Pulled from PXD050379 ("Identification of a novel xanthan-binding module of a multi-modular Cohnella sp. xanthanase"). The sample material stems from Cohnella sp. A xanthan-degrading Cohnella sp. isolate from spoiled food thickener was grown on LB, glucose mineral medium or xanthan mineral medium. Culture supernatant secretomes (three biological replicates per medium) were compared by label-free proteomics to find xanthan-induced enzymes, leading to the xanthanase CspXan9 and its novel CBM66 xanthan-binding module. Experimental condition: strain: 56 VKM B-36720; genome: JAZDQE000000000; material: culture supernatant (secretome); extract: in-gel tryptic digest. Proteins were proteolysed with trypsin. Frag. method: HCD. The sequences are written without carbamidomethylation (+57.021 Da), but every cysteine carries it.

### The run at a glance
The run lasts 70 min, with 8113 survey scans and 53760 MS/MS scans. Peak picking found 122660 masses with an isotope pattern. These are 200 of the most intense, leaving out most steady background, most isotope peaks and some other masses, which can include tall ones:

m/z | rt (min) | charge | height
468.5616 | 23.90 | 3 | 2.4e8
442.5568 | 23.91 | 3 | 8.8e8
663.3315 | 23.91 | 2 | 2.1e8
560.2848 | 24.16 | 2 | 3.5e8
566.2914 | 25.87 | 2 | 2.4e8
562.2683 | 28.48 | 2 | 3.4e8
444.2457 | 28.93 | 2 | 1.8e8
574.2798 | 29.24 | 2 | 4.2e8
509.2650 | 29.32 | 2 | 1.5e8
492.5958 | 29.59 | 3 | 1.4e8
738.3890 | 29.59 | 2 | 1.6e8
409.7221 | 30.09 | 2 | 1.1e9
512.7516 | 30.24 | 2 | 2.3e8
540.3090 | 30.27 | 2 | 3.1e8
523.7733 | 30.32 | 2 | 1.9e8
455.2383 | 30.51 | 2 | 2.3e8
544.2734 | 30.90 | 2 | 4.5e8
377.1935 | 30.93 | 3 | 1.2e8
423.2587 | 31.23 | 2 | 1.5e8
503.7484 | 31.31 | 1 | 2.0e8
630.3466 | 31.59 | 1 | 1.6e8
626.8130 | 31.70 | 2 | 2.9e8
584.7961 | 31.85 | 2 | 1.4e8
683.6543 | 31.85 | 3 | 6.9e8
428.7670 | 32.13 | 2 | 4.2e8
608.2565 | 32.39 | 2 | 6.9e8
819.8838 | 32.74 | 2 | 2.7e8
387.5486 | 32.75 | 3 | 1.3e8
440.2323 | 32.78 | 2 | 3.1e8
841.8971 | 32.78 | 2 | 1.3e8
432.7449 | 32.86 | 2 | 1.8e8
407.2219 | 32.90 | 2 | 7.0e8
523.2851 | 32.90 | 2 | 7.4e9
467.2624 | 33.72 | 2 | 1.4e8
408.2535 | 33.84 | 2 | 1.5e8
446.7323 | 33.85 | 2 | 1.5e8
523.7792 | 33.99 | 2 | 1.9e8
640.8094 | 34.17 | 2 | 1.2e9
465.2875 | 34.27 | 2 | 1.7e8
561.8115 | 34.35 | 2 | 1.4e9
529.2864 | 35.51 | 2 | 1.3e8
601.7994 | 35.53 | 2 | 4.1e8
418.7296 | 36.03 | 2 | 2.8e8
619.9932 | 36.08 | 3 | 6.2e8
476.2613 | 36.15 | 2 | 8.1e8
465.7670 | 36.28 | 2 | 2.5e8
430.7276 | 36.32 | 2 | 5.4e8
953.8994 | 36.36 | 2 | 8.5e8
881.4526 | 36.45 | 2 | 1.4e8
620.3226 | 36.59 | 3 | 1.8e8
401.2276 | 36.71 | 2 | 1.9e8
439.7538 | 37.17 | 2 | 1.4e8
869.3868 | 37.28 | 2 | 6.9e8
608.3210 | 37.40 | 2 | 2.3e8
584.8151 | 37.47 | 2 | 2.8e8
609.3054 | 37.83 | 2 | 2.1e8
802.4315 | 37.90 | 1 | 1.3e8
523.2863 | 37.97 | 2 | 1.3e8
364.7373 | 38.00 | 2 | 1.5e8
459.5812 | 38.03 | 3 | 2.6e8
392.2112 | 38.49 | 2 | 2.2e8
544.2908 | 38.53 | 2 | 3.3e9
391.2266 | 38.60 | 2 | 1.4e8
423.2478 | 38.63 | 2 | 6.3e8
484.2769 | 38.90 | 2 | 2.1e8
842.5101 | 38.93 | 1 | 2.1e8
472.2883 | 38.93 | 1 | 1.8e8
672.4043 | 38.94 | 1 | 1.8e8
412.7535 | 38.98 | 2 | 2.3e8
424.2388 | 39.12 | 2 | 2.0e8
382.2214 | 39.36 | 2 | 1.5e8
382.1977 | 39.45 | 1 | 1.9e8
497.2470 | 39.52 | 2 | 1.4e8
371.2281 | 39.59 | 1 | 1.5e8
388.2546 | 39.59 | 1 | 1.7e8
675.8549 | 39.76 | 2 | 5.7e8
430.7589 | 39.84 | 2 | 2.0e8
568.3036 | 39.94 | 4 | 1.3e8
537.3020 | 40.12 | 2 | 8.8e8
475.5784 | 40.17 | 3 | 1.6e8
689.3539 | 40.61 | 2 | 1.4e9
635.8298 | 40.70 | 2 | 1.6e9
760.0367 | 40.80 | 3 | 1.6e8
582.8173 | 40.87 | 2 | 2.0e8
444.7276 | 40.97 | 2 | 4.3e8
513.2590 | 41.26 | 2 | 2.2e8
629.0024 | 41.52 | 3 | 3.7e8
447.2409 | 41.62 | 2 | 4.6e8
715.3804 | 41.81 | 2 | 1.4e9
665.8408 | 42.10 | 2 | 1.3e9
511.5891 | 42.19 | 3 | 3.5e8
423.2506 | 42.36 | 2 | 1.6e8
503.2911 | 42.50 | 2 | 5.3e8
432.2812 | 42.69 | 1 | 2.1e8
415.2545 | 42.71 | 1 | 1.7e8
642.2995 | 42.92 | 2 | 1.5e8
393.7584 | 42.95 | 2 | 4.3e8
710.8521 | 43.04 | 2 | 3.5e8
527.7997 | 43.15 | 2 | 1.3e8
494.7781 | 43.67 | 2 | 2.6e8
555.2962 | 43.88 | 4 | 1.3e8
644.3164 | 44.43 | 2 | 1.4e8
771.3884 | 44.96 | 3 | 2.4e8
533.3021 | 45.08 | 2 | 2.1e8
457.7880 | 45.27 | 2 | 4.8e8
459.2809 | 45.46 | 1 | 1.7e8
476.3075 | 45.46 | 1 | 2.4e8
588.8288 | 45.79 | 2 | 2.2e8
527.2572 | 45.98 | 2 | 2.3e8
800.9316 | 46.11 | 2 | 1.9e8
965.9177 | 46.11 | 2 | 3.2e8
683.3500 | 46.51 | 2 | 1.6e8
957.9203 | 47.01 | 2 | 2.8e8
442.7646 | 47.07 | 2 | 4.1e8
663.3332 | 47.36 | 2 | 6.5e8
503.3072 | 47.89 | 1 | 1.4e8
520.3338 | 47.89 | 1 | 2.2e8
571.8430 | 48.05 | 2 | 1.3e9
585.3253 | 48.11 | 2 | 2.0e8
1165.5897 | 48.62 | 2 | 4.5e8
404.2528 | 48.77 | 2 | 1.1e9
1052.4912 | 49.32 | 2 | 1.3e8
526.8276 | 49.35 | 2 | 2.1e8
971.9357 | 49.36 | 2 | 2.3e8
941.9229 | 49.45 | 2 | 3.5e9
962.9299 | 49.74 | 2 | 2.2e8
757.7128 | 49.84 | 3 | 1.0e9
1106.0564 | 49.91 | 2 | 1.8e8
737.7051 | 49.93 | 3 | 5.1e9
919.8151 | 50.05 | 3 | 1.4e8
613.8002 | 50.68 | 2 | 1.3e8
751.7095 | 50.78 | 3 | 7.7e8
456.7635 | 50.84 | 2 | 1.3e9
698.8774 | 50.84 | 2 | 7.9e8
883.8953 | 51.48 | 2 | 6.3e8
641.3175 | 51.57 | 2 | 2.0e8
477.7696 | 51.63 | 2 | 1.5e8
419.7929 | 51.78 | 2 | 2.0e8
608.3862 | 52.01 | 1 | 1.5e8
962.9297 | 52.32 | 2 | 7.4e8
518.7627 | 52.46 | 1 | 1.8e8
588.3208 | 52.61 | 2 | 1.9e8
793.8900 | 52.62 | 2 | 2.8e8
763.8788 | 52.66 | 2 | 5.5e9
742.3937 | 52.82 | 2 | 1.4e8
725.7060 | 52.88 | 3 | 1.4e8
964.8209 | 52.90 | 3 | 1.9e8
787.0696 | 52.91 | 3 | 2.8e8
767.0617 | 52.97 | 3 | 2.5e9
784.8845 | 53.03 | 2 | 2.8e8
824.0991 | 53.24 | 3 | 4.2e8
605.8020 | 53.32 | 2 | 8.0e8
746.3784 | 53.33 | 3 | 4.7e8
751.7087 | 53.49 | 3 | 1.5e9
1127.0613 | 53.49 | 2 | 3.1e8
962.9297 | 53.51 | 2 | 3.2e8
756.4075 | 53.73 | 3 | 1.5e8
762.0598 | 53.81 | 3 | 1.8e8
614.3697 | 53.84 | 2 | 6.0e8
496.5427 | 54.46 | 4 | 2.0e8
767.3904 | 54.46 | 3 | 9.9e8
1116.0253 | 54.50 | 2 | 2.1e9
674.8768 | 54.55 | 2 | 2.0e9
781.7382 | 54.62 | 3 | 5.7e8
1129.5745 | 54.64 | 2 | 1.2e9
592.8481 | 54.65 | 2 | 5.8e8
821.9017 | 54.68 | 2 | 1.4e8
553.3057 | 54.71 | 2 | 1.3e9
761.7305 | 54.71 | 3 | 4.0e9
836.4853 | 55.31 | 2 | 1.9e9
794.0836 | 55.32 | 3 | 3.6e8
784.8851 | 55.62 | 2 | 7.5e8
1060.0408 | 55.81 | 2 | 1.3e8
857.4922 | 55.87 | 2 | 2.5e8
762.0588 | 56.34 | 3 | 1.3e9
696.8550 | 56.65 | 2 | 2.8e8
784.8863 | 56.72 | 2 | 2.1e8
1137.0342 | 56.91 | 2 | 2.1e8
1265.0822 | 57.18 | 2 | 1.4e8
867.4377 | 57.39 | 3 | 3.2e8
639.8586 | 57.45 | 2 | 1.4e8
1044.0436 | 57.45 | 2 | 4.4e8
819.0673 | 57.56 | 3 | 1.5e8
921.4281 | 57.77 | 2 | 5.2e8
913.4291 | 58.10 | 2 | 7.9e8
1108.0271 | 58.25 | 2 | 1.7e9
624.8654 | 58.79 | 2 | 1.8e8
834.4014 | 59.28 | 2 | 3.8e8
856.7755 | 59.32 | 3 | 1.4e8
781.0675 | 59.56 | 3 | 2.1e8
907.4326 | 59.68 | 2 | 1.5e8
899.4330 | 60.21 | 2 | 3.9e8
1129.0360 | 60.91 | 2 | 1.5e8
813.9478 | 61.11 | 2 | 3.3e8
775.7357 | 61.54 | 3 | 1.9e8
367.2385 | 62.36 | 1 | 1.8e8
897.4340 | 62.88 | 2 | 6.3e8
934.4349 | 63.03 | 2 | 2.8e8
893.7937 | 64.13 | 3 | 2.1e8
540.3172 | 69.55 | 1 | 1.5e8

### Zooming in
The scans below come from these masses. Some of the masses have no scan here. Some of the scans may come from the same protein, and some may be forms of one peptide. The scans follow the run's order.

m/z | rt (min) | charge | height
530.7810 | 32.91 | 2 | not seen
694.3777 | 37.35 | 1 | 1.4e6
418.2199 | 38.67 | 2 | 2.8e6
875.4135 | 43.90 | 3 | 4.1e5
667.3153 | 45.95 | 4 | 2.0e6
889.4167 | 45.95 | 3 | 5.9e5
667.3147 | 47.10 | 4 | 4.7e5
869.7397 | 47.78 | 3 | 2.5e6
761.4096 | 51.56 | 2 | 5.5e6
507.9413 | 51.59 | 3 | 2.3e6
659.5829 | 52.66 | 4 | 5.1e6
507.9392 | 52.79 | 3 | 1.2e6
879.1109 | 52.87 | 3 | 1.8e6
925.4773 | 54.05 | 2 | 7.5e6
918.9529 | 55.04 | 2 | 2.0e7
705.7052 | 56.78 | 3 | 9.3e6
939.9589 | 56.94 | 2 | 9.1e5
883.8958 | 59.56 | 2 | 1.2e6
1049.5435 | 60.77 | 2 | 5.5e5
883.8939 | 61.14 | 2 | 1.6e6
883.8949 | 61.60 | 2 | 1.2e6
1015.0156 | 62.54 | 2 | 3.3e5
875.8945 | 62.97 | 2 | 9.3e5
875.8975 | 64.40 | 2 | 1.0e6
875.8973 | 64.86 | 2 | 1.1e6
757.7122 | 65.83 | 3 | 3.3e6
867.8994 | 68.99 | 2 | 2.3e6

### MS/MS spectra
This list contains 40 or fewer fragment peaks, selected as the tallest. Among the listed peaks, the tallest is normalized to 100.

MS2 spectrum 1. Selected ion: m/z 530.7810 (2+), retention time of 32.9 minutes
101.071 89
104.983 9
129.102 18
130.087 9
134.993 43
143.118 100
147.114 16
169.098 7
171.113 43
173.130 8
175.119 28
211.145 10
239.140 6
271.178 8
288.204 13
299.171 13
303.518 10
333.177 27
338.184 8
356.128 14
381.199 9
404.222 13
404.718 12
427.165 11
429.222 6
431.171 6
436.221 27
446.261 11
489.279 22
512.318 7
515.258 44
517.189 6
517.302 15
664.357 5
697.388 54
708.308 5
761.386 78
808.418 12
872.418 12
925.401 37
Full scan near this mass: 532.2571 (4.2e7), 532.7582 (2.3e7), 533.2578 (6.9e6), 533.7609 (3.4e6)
Ranking:
1. GIQPM[Oxidation]AIGEK picked at isotope +1 - good
Protein: Extracellular solute-binding protein (KB449_27275, A0ABT6TPD2, Cohnella hashimotonis)
Fragment matches:
147.114	y1 +K
333.177	y3 +GE
446.261	y4 +I
517.302	y5 +A
761.386	y7 +PM[Oxidation]
381.199	y7^2
171.113	b2 +GI
299.171	b3 +Q
129.102	y1-H2O
130.087	y1-NH3
697.388	y7-CH4SO
872.418	y8-NH3
436.221	y8-H2O^2
143.118	a2
271.178	a3
101.071	immonium Q

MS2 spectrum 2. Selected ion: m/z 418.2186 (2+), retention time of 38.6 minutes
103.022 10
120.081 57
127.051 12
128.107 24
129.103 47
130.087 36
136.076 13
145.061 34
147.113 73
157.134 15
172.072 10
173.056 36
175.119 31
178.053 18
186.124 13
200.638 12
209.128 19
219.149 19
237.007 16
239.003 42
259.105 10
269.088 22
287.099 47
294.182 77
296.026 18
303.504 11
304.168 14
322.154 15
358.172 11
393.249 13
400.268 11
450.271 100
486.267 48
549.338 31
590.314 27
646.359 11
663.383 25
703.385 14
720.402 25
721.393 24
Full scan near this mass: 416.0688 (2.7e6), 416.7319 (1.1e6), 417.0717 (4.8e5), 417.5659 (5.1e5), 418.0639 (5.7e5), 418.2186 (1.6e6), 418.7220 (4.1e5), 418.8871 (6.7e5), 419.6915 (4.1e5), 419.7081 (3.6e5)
Ranking:
1. DGNVGVFK - firm
Protein: Extracellular solute-binding protein (KB449_27275, A0ABT6TPD2, Cohnella hashimotonis)
Fragment matches:
147.113	y1 +K
294.182	y2 +F
393.249	y3 +V
450.271	y4 +G
549.338	y5 +V
663.383	y6 +N
720.402	y7 +G
173.056	b2 +DG
287.099	b3 +N
129.103	y1-H2O
130.087	y1-NH3
646.359	y6-NH3
703.385	y7-NH3
269.088	b3-H2O
145.061	a2
259.105	a3
172.072	int(GN)
304.168	int(GVF)
120.081	immonium F

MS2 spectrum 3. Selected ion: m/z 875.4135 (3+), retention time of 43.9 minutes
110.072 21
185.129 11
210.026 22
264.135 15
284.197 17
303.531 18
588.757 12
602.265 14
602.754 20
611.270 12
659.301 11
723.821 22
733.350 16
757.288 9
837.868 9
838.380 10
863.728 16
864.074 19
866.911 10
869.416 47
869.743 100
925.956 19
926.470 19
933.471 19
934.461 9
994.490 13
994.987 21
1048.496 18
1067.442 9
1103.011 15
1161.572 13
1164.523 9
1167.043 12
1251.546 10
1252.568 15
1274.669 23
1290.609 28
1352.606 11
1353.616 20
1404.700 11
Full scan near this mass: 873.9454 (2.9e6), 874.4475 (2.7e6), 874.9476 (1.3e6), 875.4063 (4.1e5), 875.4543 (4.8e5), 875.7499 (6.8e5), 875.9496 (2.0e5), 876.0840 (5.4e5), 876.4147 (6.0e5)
Ranking:
1. QYETDHPNVHIELDSLNTDQQK - good
Protein: Extracellular solute-binding protein (KB449_27275, A0ABT6TPD2, Cohnella hashimotonis)
Fragment matches:
733.350	y6
933.471	y8 +SL
1048.496	y9 +D
1161.572	y10 +L
1290.609	y11 +E
925.956	y16^2
994.490	y17^2 +H
1167.043	y20^2 +ETD
611.270	b10^2
757.288	b6-NH3
1067.442	b9-NH3
602.265	b10-H2O^2
602.754	b10-NH3^2
659.301	b11-NH3^2
723.821	b12-NH3^2
837.868	b14-NH3^2
1103.011	b19-NH3^2
264.135	a2
869.416	precursor-H2O^3
869.743	precursor-NH3^3
110.072	immonium H
994.987	y17^2 13C

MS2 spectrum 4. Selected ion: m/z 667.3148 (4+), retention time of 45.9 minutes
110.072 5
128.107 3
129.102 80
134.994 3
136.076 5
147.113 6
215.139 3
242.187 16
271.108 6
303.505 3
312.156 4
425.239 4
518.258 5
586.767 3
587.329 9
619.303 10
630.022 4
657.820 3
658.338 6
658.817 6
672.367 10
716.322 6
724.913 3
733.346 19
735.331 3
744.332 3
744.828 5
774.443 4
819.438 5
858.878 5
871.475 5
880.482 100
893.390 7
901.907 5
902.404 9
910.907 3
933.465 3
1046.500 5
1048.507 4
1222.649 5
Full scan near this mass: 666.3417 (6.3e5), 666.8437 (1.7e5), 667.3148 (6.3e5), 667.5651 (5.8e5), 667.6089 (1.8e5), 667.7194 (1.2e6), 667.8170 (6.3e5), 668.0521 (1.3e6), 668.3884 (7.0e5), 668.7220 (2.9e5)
Ranking:
1. [Acetyl]-QYETDHPNVHIELDSLNTDQQK - speculative
Protein: Extracellular solute-binding protein (KB449_27275, A0ABT6TPD2, Cohnella hashimotonis), if the peptide is right
Fragment matches:
147.113	y1 +K
518.258	y4 +DQQ
619.303	y5 +T
733.346	y6 +N
933.465	y8 +SL
910.907	b15^2
129.102	y1-H2O
716.322	y6-NH3
744.332	b12-H2O^2
744.828	b12-NH3^2
858.878	b14-NH3^2
901.907	b15-H2O^2
110.072	immonium H
136.076	immonium Y
902.404	b15-H2O^2 13C

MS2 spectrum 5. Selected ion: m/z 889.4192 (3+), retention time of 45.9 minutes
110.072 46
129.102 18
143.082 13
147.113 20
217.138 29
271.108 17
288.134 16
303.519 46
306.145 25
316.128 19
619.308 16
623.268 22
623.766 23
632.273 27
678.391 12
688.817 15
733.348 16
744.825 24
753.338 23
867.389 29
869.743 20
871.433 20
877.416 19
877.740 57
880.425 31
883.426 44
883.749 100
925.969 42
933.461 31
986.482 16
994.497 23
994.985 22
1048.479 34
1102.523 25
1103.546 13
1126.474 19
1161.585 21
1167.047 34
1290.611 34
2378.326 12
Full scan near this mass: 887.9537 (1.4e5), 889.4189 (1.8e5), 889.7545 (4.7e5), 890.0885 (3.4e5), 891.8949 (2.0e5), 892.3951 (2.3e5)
Ranking:
1. [Acetyl]-QYETDHPNVHIELDSLNTDQQK - tentative
Protein: Extracellular solute-binding protein (KB449_27275, A0ABT6TPD2, Cohnella hashimotonis), if the peptide is right
Fragment matches:
147.113	y1 +K
619.308	y5
733.348	y6 +N
933.461	y8 +SL
1048.479	y9 +D
1161.585	y10 +L
1290.611	y11 +E
925.969	y16^2
994.497	y17^2 +H
1102.523	y19^2 +TD
1167.047	y20^2 +E
1126.474	b9
632.273	b10^2 +H
688.817	b11^2 +I
753.338	b12^2 +E
867.389	b14^2 +LD
129.102	y1-H2O
316.128	b2-H2O
623.268	b10-H2O^2
623.766	b10-NH3^2
744.825	b12-NH3^2
143.082	a1
306.145	a2
883.426	precursor-H2O^3
883.749	precursor-NH3^3
110.072	immonium H

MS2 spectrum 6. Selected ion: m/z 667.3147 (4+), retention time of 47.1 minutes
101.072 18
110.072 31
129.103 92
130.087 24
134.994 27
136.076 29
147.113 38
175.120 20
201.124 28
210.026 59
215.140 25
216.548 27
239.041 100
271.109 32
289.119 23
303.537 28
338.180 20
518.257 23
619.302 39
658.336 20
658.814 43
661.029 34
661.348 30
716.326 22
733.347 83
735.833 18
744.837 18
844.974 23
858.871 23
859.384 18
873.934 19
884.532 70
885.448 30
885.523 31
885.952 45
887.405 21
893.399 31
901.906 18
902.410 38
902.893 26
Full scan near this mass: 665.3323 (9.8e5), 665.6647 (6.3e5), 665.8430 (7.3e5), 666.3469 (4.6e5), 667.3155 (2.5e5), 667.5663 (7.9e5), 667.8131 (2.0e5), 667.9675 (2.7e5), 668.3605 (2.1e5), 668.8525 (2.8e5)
Ranking:
1. [Acetyl]-QYETDHPNVHIELDSLNTDQQK - speculative
Protein: Extracellular solute-binding protein (KB449_27275, A0ABT6TPD2, Cohnella hashimotonis), if the peptide is right
Fragment matches:
147.113	y1 +K
518.257	y4 +DQQ
619.302	y5 +T
733.347	y6 +N
129.103	y1-H2O
130.087	y1-NH3
716.326	y6-NH3
744.837	b12-NH3^2
858.871	b14-NH3^2
901.906	b15-H2O^2
902.410	b15-NH3^2
101.072	immonium Q
110.072	immonium H
136.076	immonium Y

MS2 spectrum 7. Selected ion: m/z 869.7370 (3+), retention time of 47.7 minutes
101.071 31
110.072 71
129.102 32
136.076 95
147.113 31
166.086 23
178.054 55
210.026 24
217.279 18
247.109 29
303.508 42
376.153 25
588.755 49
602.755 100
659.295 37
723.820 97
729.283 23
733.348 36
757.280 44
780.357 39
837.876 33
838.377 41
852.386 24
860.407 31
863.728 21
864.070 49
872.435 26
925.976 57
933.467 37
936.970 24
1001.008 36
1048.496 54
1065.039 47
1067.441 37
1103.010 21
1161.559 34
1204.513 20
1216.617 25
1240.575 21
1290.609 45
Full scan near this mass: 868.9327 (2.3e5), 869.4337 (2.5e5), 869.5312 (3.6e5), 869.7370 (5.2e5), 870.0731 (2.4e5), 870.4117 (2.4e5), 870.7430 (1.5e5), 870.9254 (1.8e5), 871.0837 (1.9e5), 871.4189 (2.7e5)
Compared with scan 3, this peptide measures about 17.03 Da lighter. Shared peaks include that scan's y6, y8, y9, y10, y11 and y16^2. Shifted by that mass, divided by the ion's charge: that scan's b10^2 to 602.755.
Ranking:
1. [Gln->pyro-Glu]-QYETDHPNVHIELDSLNTDQQK - good
Protein: Extracellular solute-binding protein (KB449_27275, A0ABT6TPD2, Cohnella hashimotonis)
Fragment matches:
147.113	y1 +K
733.348	y6
933.467	y8 +SL
1048.496	y9 +D
1161.559	y10 +L
1290.609	y11 +E
925.976	y16^2
757.280	b6
1067.441	b9 +PNV
1204.513	b10 +H
602.755	b10^2
659.295	b11^2 +I
723.820	b12^2 +E
780.357	b13^2 +L
837.876	b14^2 +D
1103.010	b19^2
129.102	y1-H2O
247.109	a2
376.153	a3
729.283	a6
863.728	precursor-H2O^3
864.070	precursor-NH3^3
101.071	immonium Q
110.072	immonium H
136.076	immonium Y
838.377	b14^2 13C

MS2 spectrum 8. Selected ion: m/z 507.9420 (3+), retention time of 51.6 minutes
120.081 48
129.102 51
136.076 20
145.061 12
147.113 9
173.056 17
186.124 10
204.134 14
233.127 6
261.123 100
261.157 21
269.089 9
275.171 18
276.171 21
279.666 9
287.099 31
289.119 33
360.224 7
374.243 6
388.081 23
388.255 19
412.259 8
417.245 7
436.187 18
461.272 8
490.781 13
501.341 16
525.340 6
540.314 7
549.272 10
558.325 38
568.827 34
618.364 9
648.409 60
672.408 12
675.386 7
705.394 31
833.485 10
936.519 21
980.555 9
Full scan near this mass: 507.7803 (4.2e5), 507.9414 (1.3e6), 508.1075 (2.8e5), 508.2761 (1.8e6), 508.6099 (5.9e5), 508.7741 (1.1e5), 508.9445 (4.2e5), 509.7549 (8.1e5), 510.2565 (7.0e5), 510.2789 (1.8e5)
Relative to scan 2, this peptide measures about 686.38 Da heavier. Recurring here: that scan's b2, b3 and y1. Moved by the same mass: that scan's y2 to 980.555 (y9 here).
Ranking:
1. DGNVGVFKFPTVGGK - firm
Protein: Extracellular solute-binding protein (KB449_27275, A0ABT6TPD2, Cohnella hashimotonis)
Fragment matches:
147.113	y1 +K
204.134	y2 +G
261.157	y3 +G
360.224	y4 +V
461.272	y5 +T
558.325	y6 +P
279.666	y6^2
705.394	y7 +F
833.485	y8 +K
417.245	y8^2
980.555	y9 +F
490.781	y9^2
540.314	y10^2 +V
568.827	y11^2 +G
618.364	y12^2 +V
675.386	y13^2 +N
173.056	b2 +DG
287.099	b3 +N
129.102	y1-H2O
186.124	y2-H2O
269.089	b3-H2O
145.061	a2
276.171	int(FK)
120.081	immonium F

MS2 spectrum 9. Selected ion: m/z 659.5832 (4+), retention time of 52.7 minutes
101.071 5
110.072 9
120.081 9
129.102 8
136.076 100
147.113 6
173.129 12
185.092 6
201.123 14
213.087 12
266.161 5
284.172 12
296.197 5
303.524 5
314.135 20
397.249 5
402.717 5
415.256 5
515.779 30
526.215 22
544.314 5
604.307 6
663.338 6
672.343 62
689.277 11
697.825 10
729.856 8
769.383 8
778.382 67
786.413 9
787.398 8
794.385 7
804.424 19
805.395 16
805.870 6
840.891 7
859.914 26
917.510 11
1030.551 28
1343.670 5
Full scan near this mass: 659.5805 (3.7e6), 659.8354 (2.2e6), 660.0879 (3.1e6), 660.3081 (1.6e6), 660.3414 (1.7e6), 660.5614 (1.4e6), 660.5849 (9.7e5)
Ranking:
1. VTITFQNIYPDPTDPKYNMLHK - good
Protein: Extracellular solute-binding protein (KB449_27275, A0ABT6TPD2, Cohnella hashimotonis)
Fragment matches:
147.113	y1 +K
284.172	y2 +H
1030.551	y8
515.779	y8^2
1343.670	y11 +PTD
672.343	y11^2
729.856	y12^2 +D
778.382	y13^2 +P
859.914	y14^2 +Y
201.123	b2 +VT
415.256	b4 +IT
804.424	b7 +FQN
917.510	b8 +I
129.102	y1-H2O
266.161	y2-H2O
663.338	y11-H2O^2
769.383	y13-H2O^2
296.197	b3-H2O
544.314	b5-H2O
786.413	b7-H2O
787.398	b7-NH3
173.129	a2
185.092	int(PD-CO)
213.087	int(PD)
314.135	int(DPT)
526.215	int(PDPTD)
101.071	immonium Q
110.072	immonium H
120.081	immonium F
136.076	immonium Y

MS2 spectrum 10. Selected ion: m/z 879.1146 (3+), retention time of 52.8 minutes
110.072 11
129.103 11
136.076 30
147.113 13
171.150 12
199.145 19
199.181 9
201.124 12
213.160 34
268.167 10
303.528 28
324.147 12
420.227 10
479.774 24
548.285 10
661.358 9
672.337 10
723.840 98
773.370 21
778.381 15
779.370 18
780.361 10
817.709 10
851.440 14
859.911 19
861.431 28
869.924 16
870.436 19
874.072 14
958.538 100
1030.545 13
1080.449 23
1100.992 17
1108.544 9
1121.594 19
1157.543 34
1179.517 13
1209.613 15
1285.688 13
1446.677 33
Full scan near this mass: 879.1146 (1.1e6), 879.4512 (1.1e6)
Same neutral mass as scan 9, in a different charge state and at about the same time. Recurring here: scan 9's b2, y1, y8, y11^2, y13^2 and y14^2.
Ranking:
1. VTITFQNIYPDPTDPKYNMLHK - good
Protein: Extracellular solute-binding protein (KB449_27275, A0ABT6TPD2, Cohnella hashimotonis)
Fragment matches:
147.113	y1 +K
1030.545	y8
672.337	y11^2 +PTD
778.381	y13^2 +PD
859.911	y14^2 +Y
201.124	b2 +VT
129.103	y1-H2O
1209.613	y20-NH3^2
110.072	immonium H
136.076	immonium Y

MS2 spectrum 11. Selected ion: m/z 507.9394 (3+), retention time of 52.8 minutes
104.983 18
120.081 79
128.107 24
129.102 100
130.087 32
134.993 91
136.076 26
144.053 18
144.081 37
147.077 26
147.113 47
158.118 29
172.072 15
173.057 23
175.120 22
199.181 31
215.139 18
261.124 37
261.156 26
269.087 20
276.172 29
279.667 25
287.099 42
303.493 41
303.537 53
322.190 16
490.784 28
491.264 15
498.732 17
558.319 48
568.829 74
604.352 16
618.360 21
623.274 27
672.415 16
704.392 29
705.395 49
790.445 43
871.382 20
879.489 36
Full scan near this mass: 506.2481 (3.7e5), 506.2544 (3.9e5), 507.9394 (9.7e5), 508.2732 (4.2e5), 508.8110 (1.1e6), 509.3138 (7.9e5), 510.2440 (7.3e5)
Same precursor as scan 8. Shared peaks include that scan's y1, y3, y6, y6^2, y7, y9^2, y11^2 and y12^2.
Ranking:
1. DGNVGVFKFPTVGGK - firm
Protein: Extracellular solute-binding protein (KB449_27275, A0ABT6TPD2, Cohnella hashimotonis)
Fragment matches:
147.113	y1 +K
261.156	y3 +GG
558.319	y6 +PTV
279.667	y6^2
705.395	y7 +F
490.784	y9^2 +FK
568.829	y11^2 +GV
618.360	y12^2 +V
173.057	b2 +DG
287.099	b3 +N
129.102	y1-H2O
130.087	y1-NH3
269.087	b3-H2O
120.081	immonium F

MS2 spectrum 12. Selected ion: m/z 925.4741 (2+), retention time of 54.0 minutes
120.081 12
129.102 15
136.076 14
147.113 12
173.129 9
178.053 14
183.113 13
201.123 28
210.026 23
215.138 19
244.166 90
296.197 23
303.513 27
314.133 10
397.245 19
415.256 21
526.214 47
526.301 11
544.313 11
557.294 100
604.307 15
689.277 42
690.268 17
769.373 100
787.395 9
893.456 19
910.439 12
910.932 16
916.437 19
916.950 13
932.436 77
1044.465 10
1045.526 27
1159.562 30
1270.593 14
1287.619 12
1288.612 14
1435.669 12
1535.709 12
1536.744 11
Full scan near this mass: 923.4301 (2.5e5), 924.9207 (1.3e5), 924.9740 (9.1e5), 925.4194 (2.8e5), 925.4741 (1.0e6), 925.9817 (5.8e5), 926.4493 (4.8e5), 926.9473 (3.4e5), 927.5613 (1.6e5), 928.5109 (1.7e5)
Ranking:
1. VTITFQNIYPDPTDPK picked at isotope +1 - good
2. VTITFQ[Deamidated]NIYPDPTDPK - speculative
The extra dalton could be deamidation or an isotope peak.
Protein: Extracellular solute-binding protein (KB449_27275, A0ABT6TPD2, Cohnella hashimotonis)
Fragment matches (first sequence):
147.113	y1 +K
244.166	y2 +P
557.294	y5 +PTD
769.373	y7 +PD
932.436	y8 +Y
1045.526	y9 +I
1159.562	y10 +N
1287.619	y11 +Q
201.123	b2 +VT
415.256	b4 +IT
129.102	y1-H2O
1270.593	y11-NH3
183.113	b2-H2O
296.197	b3-H2O
397.245	b4-H2O
544.313	b5-H2O
787.395	b7-NH3
173.129	a2
215.138	int(TI)
314.133	int(DPT)
526.214	int(PDPTD)
120.081	immonium F
136.076	immonium Y
1288.612	y11 13C

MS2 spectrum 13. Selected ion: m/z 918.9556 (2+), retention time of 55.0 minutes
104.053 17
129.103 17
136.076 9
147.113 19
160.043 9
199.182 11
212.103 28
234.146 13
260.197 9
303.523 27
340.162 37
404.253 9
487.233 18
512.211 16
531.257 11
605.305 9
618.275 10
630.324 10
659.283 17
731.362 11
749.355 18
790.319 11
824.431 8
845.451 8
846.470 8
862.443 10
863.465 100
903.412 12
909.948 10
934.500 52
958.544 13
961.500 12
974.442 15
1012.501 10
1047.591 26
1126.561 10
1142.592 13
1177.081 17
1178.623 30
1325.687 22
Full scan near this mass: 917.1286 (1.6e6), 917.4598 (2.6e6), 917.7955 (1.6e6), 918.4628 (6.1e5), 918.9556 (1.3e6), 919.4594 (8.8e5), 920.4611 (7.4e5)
Ranking:
1. GDPNQFMLAPGSAFAVSK - good
Protein: Extracellular solute-binding protein (KB449_27275, A0ABT6TPD2, Cohnella hashimotonis)
Fragment matches:
147.113	y1 +K
234.146	y2 +S
404.253	y4 +AV
863.465	y9
934.500	y10 +A
1047.591	y11 +L
1178.623	y12 +M
1325.687	y13 +F
512.211	b5
659.283	b6 +F
790.319	b7 +M
903.412	b8 +L
974.442	b9 +A
129.103	y1-H2O
845.451	y9-H2O
909.948	precursor-H2O^2
212.103	int(PN)
340.162	int(PNQ)
487.233	int(PNQF)
531.257	int(PGSAFA)
618.275	int(PNQFM)
104.053	immonium M

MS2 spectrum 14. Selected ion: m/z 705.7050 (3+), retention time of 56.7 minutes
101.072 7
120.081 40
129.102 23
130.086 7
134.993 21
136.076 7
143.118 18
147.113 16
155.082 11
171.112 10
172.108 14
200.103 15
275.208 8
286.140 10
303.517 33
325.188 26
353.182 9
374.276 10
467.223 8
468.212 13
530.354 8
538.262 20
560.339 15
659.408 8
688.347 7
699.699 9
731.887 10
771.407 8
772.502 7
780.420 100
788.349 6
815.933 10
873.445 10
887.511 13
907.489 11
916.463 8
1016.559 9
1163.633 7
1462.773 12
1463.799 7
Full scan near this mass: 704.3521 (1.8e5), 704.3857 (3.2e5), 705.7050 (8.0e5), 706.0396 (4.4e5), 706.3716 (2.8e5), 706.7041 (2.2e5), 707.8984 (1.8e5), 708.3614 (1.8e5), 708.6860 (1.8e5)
Ranking:
1. QAGIDAPPTTFEDLVADVKK - firm
Protein: Extracellular solute-binding protein (KB449_27275, A0ABT6TPD2, Cohnella hashimotonis)
Fragment matches:
147.113	y1 +K
275.208	y2 +K
374.276	y3 +V
560.339	y5 +AD
659.408	y6 +V
772.502	y7 +L
887.511	y8 +D
1016.559	y9 +E
1163.633	y10 +F
1462.773	y13 +PTT
731.887	y13^2
780.420	y14^2 +P
815.933	y15^2 +A
873.445	y16^2 +D
200.103	b2 +QA
129.102	y1-H2O
130.086	y1-NH3
771.407	y14-H2O^2
353.182	b4-NH3
467.223	b5-H2O
468.212	b5-NH3
538.262	b6-H2O
101.072	a1
172.108	a2
699.699	precursor-H2O^3
143.118	int(GI-CO)
171.112	int(GI)
286.140	int(GID)
120.081	immonium F

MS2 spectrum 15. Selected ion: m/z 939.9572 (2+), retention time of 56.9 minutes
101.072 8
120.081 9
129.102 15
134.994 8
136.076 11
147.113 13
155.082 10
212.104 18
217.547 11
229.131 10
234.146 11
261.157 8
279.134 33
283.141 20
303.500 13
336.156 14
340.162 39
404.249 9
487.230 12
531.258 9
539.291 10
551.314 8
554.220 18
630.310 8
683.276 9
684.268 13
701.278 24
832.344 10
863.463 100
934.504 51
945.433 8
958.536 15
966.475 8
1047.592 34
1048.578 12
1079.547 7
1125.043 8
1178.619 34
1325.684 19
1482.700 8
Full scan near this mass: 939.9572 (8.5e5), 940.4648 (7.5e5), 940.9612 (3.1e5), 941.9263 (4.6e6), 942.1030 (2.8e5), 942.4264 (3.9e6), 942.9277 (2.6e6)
Against scan 13, this peptide measures about 42.00 Da heavier. The peaks in common include that scan's y1, y2, y4, y9, y10, y11, y12 and y13. Shifted by that mass: that scan's b5 to 554.220, b6 to 701.278.
Ranking:
1. [Acetyl]-GDPNQFMLAPGSAFAVSK - fair
Protein: Extracellular solute-binding protein (KB449_27275, A0ABT6TPD2, Cohnella hashimotonis), if the peptide is right
Fragment matches:
147.113	y1 +K
234.146	y2 +S
404.249	y4 +AV
551.314	y5 +F
863.463	y9
934.504	y10 +A
1047.592	y11 +L
1178.619	y12 +M
1325.684	y13 +F
554.220	b5
701.278	b6 +F
832.344	b7 +M
129.102	y1-H2O
683.276	b6-H2O
684.268	b6-NH3
155.082	int(PG)
212.104	int(PN)
340.162	int(PNQ)
487.230	int(PNQF)
531.258	int(PGSAFA)
101.072	immonium Q
120.081	immonium F

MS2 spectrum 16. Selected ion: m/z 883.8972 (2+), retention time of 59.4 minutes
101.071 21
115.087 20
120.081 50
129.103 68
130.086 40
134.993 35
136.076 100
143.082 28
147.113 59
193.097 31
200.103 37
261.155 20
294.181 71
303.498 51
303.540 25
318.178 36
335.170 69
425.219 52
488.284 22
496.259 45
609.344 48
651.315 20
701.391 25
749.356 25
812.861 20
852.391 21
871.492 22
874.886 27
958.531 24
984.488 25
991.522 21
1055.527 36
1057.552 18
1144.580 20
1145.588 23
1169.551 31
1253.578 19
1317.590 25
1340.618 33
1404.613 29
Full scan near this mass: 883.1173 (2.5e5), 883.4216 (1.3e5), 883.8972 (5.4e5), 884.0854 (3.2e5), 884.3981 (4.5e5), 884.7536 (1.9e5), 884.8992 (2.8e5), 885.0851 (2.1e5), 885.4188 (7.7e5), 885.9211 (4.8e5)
Ranking:
1. AAGYSDM[Oxidation]AM[Oxidation]EVLAMFK - firm
Protein: Extracellular solute-binding protein (KB449_27275, A0ABT6TPD2, Cohnella hashimotonis)
Fragment matches:
147.113	y1 +K
294.181	y2 +F
425.219	y3 +M
496.259	y4 +A
609.344	y5 +L
984.488	y8 +M[Oxidation]EV
1055.527	y9 +A
1317.590	y11 +DM[Oxidation]
1404.613	y12 +S
812.861	y14^2 +GY
143.082	b2 +AA
200.103	b3 +G
129.103	y1-H2O
130.086	y1-NH3
991.522	y9-CH4SO
1340.618	y12-CH4SO
115.087	a2
874.886	precursor-H2O^2
120.081	immonium F
136.076	immonium Y

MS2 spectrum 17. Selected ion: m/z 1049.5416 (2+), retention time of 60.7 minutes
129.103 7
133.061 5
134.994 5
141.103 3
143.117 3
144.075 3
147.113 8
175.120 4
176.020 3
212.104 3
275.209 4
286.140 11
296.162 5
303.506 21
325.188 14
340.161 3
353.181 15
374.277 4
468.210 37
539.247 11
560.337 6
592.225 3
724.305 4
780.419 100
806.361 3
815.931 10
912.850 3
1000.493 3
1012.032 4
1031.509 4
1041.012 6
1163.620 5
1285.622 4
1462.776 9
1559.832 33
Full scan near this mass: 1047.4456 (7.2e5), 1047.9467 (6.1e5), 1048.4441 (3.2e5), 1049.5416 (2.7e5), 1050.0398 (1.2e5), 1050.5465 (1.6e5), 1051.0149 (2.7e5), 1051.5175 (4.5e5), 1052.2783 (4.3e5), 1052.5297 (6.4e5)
Against scan 14, the neutral mass is about 17.02 Da lighter. Recurring here: that scan's y1, y2, y3, y5, y10, y13, y14^2 and y15^2.
Ranking:
1. [Gln->pyro-Glu]-QAGIDAPPTTFEDLVADVKK - good
Protein: Extracellular solute-binding protein (KB449_27275, A0ABT6TPD2, Cohnella hashimotonis)
Fragment matches:
147.113	y1 +K
275.209	y2 +K
374.277	y3 +V
560.337	y5 +AD
1163.620	y10
1462.776	y13 +PTT
1559.832	y14 +P
780.419	y14^2
815.931	y15^2 +A
353.181	b4
468.210	b5 +D
539.247	b6 +A
129.103	y1-H2O
212.104	a3
325.188	a4
1041.012	precursor-NH3^2
286.140	int(GID)
296.162	int(PPT)

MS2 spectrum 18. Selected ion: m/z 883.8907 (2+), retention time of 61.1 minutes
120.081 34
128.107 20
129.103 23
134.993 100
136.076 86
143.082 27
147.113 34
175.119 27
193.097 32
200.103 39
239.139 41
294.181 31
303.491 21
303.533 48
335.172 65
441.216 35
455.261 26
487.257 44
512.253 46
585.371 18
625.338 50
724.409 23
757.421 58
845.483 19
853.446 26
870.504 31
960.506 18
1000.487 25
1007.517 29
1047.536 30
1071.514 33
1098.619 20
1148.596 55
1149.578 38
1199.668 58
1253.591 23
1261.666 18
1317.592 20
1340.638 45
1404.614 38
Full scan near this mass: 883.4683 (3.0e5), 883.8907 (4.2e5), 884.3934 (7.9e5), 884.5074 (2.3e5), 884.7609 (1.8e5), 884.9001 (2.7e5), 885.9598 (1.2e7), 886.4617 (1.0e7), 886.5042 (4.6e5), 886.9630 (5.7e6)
The same precursor as scan 16, but 2 min later. A modification may sit on another residue here, which would move the fragments between the two sites. The peaks in common include scan 16's b2, b3, y1, y2, y11 and y12.
Ranking:
1. AAGYSDMAM[Oxidation]EVLAM[Oxidation]FK - firm
Protein: Extracellular solute-binding protein (KB449_27275, A0ABT6TPD2, Cohnella hashimotonis)
Fragment matches:
147.113	y1 +K
294.181	y2 +F
441.216	y3 +M[Oxidation]
512.253	y4 +A
625.338	y5 +L
724.409	y6 +V
853.446	y7 +E
1000.487	y8 +M[Oxidation]
1071.514	y9 +A
1317.592	y11 +DM
1404.614	y12 +S
143.082	b2 +AA
200.103	b3 +G
129.103	y1-H2O
1007.517	y9-CH4SO
1253.591	y11-CH4SO
120.081	immonium F
136.076	immonium Y
Probable co-eluting peptide: IVQNITDLIGDTPLVR (2+), giving y1 175.119, b4 455.261, y5 585.371, y7 757.421, y8 870.504, y10 1098.619, y11 1199.668

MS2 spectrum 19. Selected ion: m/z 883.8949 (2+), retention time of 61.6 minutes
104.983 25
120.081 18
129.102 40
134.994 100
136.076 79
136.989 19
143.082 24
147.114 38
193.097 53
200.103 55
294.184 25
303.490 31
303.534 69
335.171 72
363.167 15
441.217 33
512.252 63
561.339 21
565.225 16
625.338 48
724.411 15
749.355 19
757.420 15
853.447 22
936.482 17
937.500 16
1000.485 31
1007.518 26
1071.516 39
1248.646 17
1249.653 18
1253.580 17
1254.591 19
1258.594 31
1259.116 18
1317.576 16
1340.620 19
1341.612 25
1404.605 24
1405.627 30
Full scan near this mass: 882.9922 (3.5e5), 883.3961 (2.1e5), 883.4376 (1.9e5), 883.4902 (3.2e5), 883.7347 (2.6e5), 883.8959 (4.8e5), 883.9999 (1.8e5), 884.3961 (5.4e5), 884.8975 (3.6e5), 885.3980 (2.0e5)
The same precursor as scan 16, but 2 min later. A modification may sit on another residue here, which would move the fragments between the two sites. Recurring here: scan 16's b2, b3, y1, y2, y11 and y12.
Ranking:
1. AAGYSDMAM[Oxidation]EVLAM[Oxidation]FK - firm
Protein: Extracellular solute-binding protein (KB449_27275, A0ABT6TPD2, Cohnella hashimotonis)
Fragment matches:
147.114	y1 +K
294.184	y2 +F
441.217	y3 +M[Oxidation]
512.252	y4 +A
625.338	y5 +L
724.411	y6 +V
853.447	y7 +E
1000.485	y8 +M[Oxidation]
1071.516	y9 +A
1317.576	y11 +DM
1404.605	y12 +S
143.082	b2 +AA
200.103	b3 +G
363.167	b4 +Y
565.225	b6 +SD
129.102	y1-H2O
561.339	y5-CH4SO
936.482	y8-CH4SO
1007.518	y9-CH4SO
1340.620	y12-CH4SO
335.171	a4
120.081	immonium F
136.076	immonium Y
1341.612	y12-CH4SO 13C

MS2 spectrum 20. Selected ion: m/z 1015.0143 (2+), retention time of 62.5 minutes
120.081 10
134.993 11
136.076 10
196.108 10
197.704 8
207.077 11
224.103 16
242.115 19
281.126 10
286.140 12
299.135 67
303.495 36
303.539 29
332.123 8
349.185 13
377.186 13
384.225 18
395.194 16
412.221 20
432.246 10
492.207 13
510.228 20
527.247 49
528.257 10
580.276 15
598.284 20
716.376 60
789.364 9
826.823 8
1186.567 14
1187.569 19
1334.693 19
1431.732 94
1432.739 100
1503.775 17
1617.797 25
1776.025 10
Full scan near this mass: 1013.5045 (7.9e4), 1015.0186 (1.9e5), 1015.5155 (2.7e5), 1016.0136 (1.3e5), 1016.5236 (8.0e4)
Ranking:
1. [Acetyl]-QAGIDAPPTTFEDLVADVK - speculative
Protein: Extracellular solute-binding protein (KB449_27275, A0ABT6TPD2, Cohnella hashimotonis), if the peptide is right
Fragment matches:
432.246	y4
1334.693	y12
1431.732	y13 +P
716.376	y13^2
1617.797	y15 +DA
242.115	b2 +[Acetyl]-QA
299.135	b3 +G
412.221	b4 +I
527.247	b5 +D
598.284	b6 +A
224.103	b2-H2O
281.126	b3-H2O
395.194	b4-NH3
510.228	b5-NH3
580.276	b6-H2O
384.225	a4
286.140	int(GID)
120.081	immonium F
1432.739	y13 13C

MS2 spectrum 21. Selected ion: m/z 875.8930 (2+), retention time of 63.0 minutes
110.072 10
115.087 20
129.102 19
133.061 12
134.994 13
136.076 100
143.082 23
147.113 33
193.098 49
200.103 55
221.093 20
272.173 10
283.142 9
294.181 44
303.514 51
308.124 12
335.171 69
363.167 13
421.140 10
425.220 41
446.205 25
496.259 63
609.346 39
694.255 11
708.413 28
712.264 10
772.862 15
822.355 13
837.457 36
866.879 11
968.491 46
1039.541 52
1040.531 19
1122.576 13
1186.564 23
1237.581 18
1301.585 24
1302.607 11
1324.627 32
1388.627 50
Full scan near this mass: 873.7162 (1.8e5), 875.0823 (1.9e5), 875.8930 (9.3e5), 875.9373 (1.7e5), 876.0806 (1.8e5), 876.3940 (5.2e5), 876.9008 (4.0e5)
Against scan 18, this peptide measures about 16.00 Da lighter. Recurring here: scan 18's b2, b3, y1 and y2. Shifted by that mass: scan 18's y3 to 425.220, y4 to 496.259, y5 to 609.346, y6 to 708.413, y7 to 837.457.
Ranking:
1. AAGYSDM[Oxidation]AMEVLAMFK - good
Protein: Extracellular solute-binding protein (KB449_27275, A0ABT6TPD2, Cohnella hashimotonis)
Fragment matches:
147.113	y1 +K
294.181	y2 +F
425.220	y3 +M
496.259	y4 +A
609.346	y5 +L
708.413	y6 +V
837.457	y7 +E
968.491	y8 +M
1039.541	y9 +A
1186.564	y10 +M[Oxidation]
1301.585	y11 +D
1388.627	y12 +S
143.082	b2 +AA
200.103	b3 +G
363.167	b4 +Y
712.264	b7 +SDM[Oxidation]
129.102	y1-H2O
1122.576	y10-CH4SO
1324.627	y12-CH4SO
694.255	b7-H2O
115.087	a2
335.171	a4
866.879	precursor-H2O^2
193.098	int(GY-CO)
221.093	int(GY)
308.124	int(GYS)
421.140	int(SDM[Oxidation]A)
136.076	immonium Y

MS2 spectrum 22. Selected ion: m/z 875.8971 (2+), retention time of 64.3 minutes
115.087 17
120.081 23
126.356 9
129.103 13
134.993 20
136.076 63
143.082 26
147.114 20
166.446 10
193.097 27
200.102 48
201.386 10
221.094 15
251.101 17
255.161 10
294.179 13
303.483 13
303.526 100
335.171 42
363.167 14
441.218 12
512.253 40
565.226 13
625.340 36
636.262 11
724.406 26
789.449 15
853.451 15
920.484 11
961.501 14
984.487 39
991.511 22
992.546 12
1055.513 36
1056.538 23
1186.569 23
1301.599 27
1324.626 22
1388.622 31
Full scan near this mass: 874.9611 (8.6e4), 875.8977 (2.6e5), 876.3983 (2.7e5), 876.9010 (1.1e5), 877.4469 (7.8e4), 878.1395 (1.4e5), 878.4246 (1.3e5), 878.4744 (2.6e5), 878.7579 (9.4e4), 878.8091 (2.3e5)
Same precursor as scan 21. A modification may sit on another residue here, which would move the fragments between the two sites. The peaks in common include scan 21's b2, b3, b4, y1, y2, y10, y11 and y12.
Ranking:
1. AAGYSDMAMEVLAM[Oxidation]FK - firm
Protein: Extracellular solute-binding protein (KB449_27275, A0ABT6TPD2, Cohnella hashimotonis)
Fragment matches:
147.114	y1 +K
294.179	y2 +F
441.218	y3 +M[Oxidation]
512.253	y4 +A
625.340	y5 +L
724.406	y6 +V
853.451	y7 +E
984.487	y8 +M
1055.513	y9 +A
1186.569	y10 +M
1301.599	y11 +D
1388.622	y12 +S
143.082	b2 +AA
200.102	b3 +G
363.167	b4 +Y
565.226	b6 +SD
129.103	y1-H2O
789.449	y7-CH4SO
1324.626	y12-CH4SO
115.087	a2
335.171	a4
193.097	int(GY-CO)
221.094	int(GY)
251.101	int(YS)
120.081	immonium F
136.076	immonium Y

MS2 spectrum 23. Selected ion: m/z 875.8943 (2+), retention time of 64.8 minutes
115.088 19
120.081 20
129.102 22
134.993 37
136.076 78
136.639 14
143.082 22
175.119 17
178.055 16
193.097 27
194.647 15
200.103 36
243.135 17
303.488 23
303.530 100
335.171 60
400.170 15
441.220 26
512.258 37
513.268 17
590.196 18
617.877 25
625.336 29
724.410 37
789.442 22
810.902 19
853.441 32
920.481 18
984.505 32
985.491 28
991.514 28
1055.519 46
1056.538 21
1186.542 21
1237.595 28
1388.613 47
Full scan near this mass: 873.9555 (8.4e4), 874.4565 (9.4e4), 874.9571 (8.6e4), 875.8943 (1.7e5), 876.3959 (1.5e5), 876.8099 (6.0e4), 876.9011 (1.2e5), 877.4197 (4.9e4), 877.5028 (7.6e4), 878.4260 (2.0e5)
Same precursor as scan 21, but 2 min later. A modification may sit on another residue here, which would move the fragments between the two sites. Recurring here: scan 21's b2, b3 and y12.
Ranking:
1. AAGYSDMAMEVLAM[Oxidation]FK - firm
Protein: Extracellular solute-binding protein (KB449_27275, A0ABT6TPD2, Cohnella hashimotonis)
Fragment matches:
441.220	y3 +M[Oxidation]FK
512.258	y4 +A
625.336	y5 +L
724.410	y6 +V
853.441	y7 +E
984.505	y8 +M
1055.519	y9 +A
1388.613	y12 +SDM
143.082	b2 +AA
200.103	b3 +G
129.102	y1-H2O
1237.595	y11-CH4SO
115.088	a2
120.081	immonium F
136.076	immonium Y

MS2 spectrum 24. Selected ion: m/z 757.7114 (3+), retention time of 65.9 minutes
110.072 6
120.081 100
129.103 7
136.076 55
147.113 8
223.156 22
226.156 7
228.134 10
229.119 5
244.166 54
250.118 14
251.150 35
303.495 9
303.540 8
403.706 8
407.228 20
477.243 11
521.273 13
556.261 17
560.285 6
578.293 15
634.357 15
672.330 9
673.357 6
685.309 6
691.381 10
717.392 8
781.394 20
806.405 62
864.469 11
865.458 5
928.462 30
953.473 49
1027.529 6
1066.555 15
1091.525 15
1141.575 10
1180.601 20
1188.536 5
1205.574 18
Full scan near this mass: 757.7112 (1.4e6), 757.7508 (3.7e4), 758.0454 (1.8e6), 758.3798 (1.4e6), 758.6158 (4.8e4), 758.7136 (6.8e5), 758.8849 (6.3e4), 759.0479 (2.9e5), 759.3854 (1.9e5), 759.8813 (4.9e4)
Ranking:
1. HLPETLDFLNYFM[Oxidation]LNYPK - firm
Protein: Extracellular solute-binding protein (KB449_27275, A0ABT6TPD2, Cohnella hashimotonis)
Fragment matches:
147.113	y1 +K
244.166	y2 +P
407.228	y3 +Y
521.273	y4 +N
634.357	y5 +L
781.394	y6 +M[Oxidation]
928.462	y7 +F
1091.525	y8 +Y
1205.574	y9 +N
251.150	b2 +HL
477.243	b4 +PE
578.293	b5 +T
691.381	b6 +L
806.405	b7 +D
403.706	b7^2
953.473	b8 +F
1066.555	b9 +L
1180.601	b10 +N
672.330	b11^2 +Y
129.103	y1-H2O
226.156	y2-H2O
717.392	y6-CH4SO
1027.529	y8-CH4SO
1141.575	y9-CH4SO
1188.536	y9-NH3
560.285	b5-H2O
223.156	a2
228.134	int(LN)
229.119	int(LD)
556.261	int(PETLD)
110.072	immonium H
120.081	immonium F
136.076	immonium Y

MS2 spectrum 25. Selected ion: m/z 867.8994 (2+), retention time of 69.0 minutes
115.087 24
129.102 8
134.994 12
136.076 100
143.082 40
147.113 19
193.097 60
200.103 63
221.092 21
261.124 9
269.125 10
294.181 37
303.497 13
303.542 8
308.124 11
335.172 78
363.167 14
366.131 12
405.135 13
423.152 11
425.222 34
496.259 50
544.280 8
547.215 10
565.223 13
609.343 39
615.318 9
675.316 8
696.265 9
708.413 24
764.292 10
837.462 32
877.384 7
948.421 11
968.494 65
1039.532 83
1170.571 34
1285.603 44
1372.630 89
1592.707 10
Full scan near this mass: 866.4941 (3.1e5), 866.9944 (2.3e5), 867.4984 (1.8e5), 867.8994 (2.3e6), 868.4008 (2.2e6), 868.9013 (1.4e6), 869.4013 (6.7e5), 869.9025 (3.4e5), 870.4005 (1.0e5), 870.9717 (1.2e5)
Relative to scan 21, the neutral mass is about 15.99 Da lighter. The peaks in common include that scan's y2, y3, y4, y5, y6, y7, y8 and y9. Moved by the same mass: that scan's b7 to 696.265, y10 to 1170.571, y11 to 1285.603, y12 to 1372.630.
Ranking:
1. AAGYSDMAMEVLAMFK - firm
Protein: Extracellular solute-binding protein (KB449_27275, A0ABT6TPD2, Cohnella hashimotonis)
Fragment matches:
147.113	y1 +K
294.181	y2 +F
425.222	y3 +M
496.259	y4 +A
609.343	y5 +L
708.413	y6 +V
837.462	y7 +E
968.494	y8 +M
1039.532	y9 +A
1170.571	y10 +M
1285.603	y11 +D
1372.630	y12 +S
1592.707	y14 +GY
143.082	b2 +AA
200.103	b3 +G
363.167	b4 +Y
565.223	b6 +SD
696.265	b7 +M
129.102	y1-H2O
547.215	b6-H2O
115.087	a2
335.172	a4
193.097	int(GY-CO)
221.092	int(GY)
308.124	int(GYS)
366.131	int(YSD)
423.152	int(GYSD)
136.076	immonium Y

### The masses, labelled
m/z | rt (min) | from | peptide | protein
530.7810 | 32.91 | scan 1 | GIQPM[Oxidation]AIGEK picked at isotope +1 | Extracellular solute-binding protein (A0ABT6TPD2)
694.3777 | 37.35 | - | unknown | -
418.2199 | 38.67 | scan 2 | DGNVGVFK | Extracellular solute-binding protein (A0ABT6TPD2)
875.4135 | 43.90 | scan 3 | QYETDHPNVHIELDSLNTDQQK | Extracellular solute-binding protein (A0ABT6TPD2)
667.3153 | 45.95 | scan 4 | [Acetyl]-QYETDHPNVHIELDSLNTDQQK (only a guess) | Extracellular solute-binding protein (A0ABT6TPD2), if the peptide is right
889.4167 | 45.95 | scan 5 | [Acetyl]-QYETDHPNVHIELDSLNTDQQK (only a guess) | Extracellular solute-binding protein (A0ABT6TPD2), if the peptide is right
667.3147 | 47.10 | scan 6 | [Acetyl]-QYETDHPNVHIELDSLNTDQQK (only a guess) | Extracellular solute-binding protein (A0ABT6TPD2), if the peptide is right
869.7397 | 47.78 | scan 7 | [Gln->pyro-Glu]-QYETDHPNVHIELDSLNTDQQK | Extracellular solute-binding protein (A0ABT6TPD2)
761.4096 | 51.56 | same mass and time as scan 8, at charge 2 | DGNVGVFKFPTVGGK | Extracellular solute-binding protein (A0ABT6TPD2)
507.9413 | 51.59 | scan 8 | DGNVGVFKFPTVGGK | Extracellular solute-binding protein (A0ABT6TPD2)
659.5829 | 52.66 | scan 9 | VTITFQNIYPDPTDPKYNMLHK | Extracellular solute-binding protein (A0ABT6TPD2)
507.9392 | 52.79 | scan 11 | DGNVGVFKFPTVGGK | Extracellular solute-binding protein (A0ABT6TPD2)
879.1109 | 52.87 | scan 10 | VTITFQNIYPDPTDPKYNMLHK | Extracellular solute-binding protein (A0ABT6TPD2)
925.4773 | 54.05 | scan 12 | VTITFQNIYPDPTDPK picked at isotope +1 | Extracellular solute-binding protein (A0ABT6TPD2)
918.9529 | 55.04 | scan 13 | GDPNQFMLAPGSAFAVSK | Extracellular solute-binding protein (A0ABT6TPD2)
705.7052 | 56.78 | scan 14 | QAGIDAPPTTFEDLVADVKK | Extracellular solute-binding protein (A0ABT6TPD2)
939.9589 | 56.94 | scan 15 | [Acetyl]-GDPNQFMLAPGSAFAVSK (uncertain) | Extracellular solute-binding protein (A0ABT6TPD2), if the peptide is right
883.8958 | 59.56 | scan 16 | AAGYSDM[Oxidation]AM[Oxidation]EVLAMFK | Extracellular solute-binding protein (A0ABT6TPD2)
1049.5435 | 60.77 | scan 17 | [Gln->pyro-Glu]-QAGIDAPPTTFEDLVADVKK | Extracellular solute-binding protein (A0ABT6TPD2)
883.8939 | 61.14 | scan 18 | AAGYSDMAM[Oxidation]EVLAM[Oxidation]FK | Extracellular solute-binding protein (A0ABT6TPD2)
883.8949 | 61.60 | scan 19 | AAGYSDMAM[Oxidation]EVLAM[Oxidation]FK | Extracellular solute-binding protein (A0ABT6TPD2)
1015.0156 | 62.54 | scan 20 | [Acetyl]-QAGIDAPPTTFEDLVADVK (only a guess) | Extracellular solute-binding protein (A0ABT6TPD2), if the peptide is right
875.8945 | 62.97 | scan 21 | AAGYSDM[Oxidation]AMEVLAMFK | Extracellular solute-binding protein (A0ABT6TPD2)
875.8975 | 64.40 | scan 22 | AAGYSDMAMEVLAM[Oxidation]FK | Extracellular solute-binding protein (A0ABT6TPD2)
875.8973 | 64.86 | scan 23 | AAGYSDMAMEVLAM[Oxidation]FK | Extracellular solute-binding protein (A0ABT6TPD2)
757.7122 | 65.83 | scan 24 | HLPETLDFLNYFM[Oxidation]LNYPK | Extracellular solute-binding protein (A0ABT6TPD2)
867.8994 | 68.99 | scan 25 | AAGYSDMAMEVLAMFK | Extracellular solute-binding protein (A0ABT6TPD2)

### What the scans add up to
- Scans 1, 2, 3, 7, 8, 9, 10, 11, 12, 13, 14, 16, 17, 18, 19, 21, 22, 23, 24 and 25: 10 peptides of Extracellular solute-binding protein (KB449_27275, A0ABT6TPD2, Cohnella hashimotonis). These scans cover residues 66-87, 91-112, 196-215, 220-229, 325-357, 361-378 and 399-414 of its 465 residues. Scans 4, 5, 6, 15 and 20 may belong here too.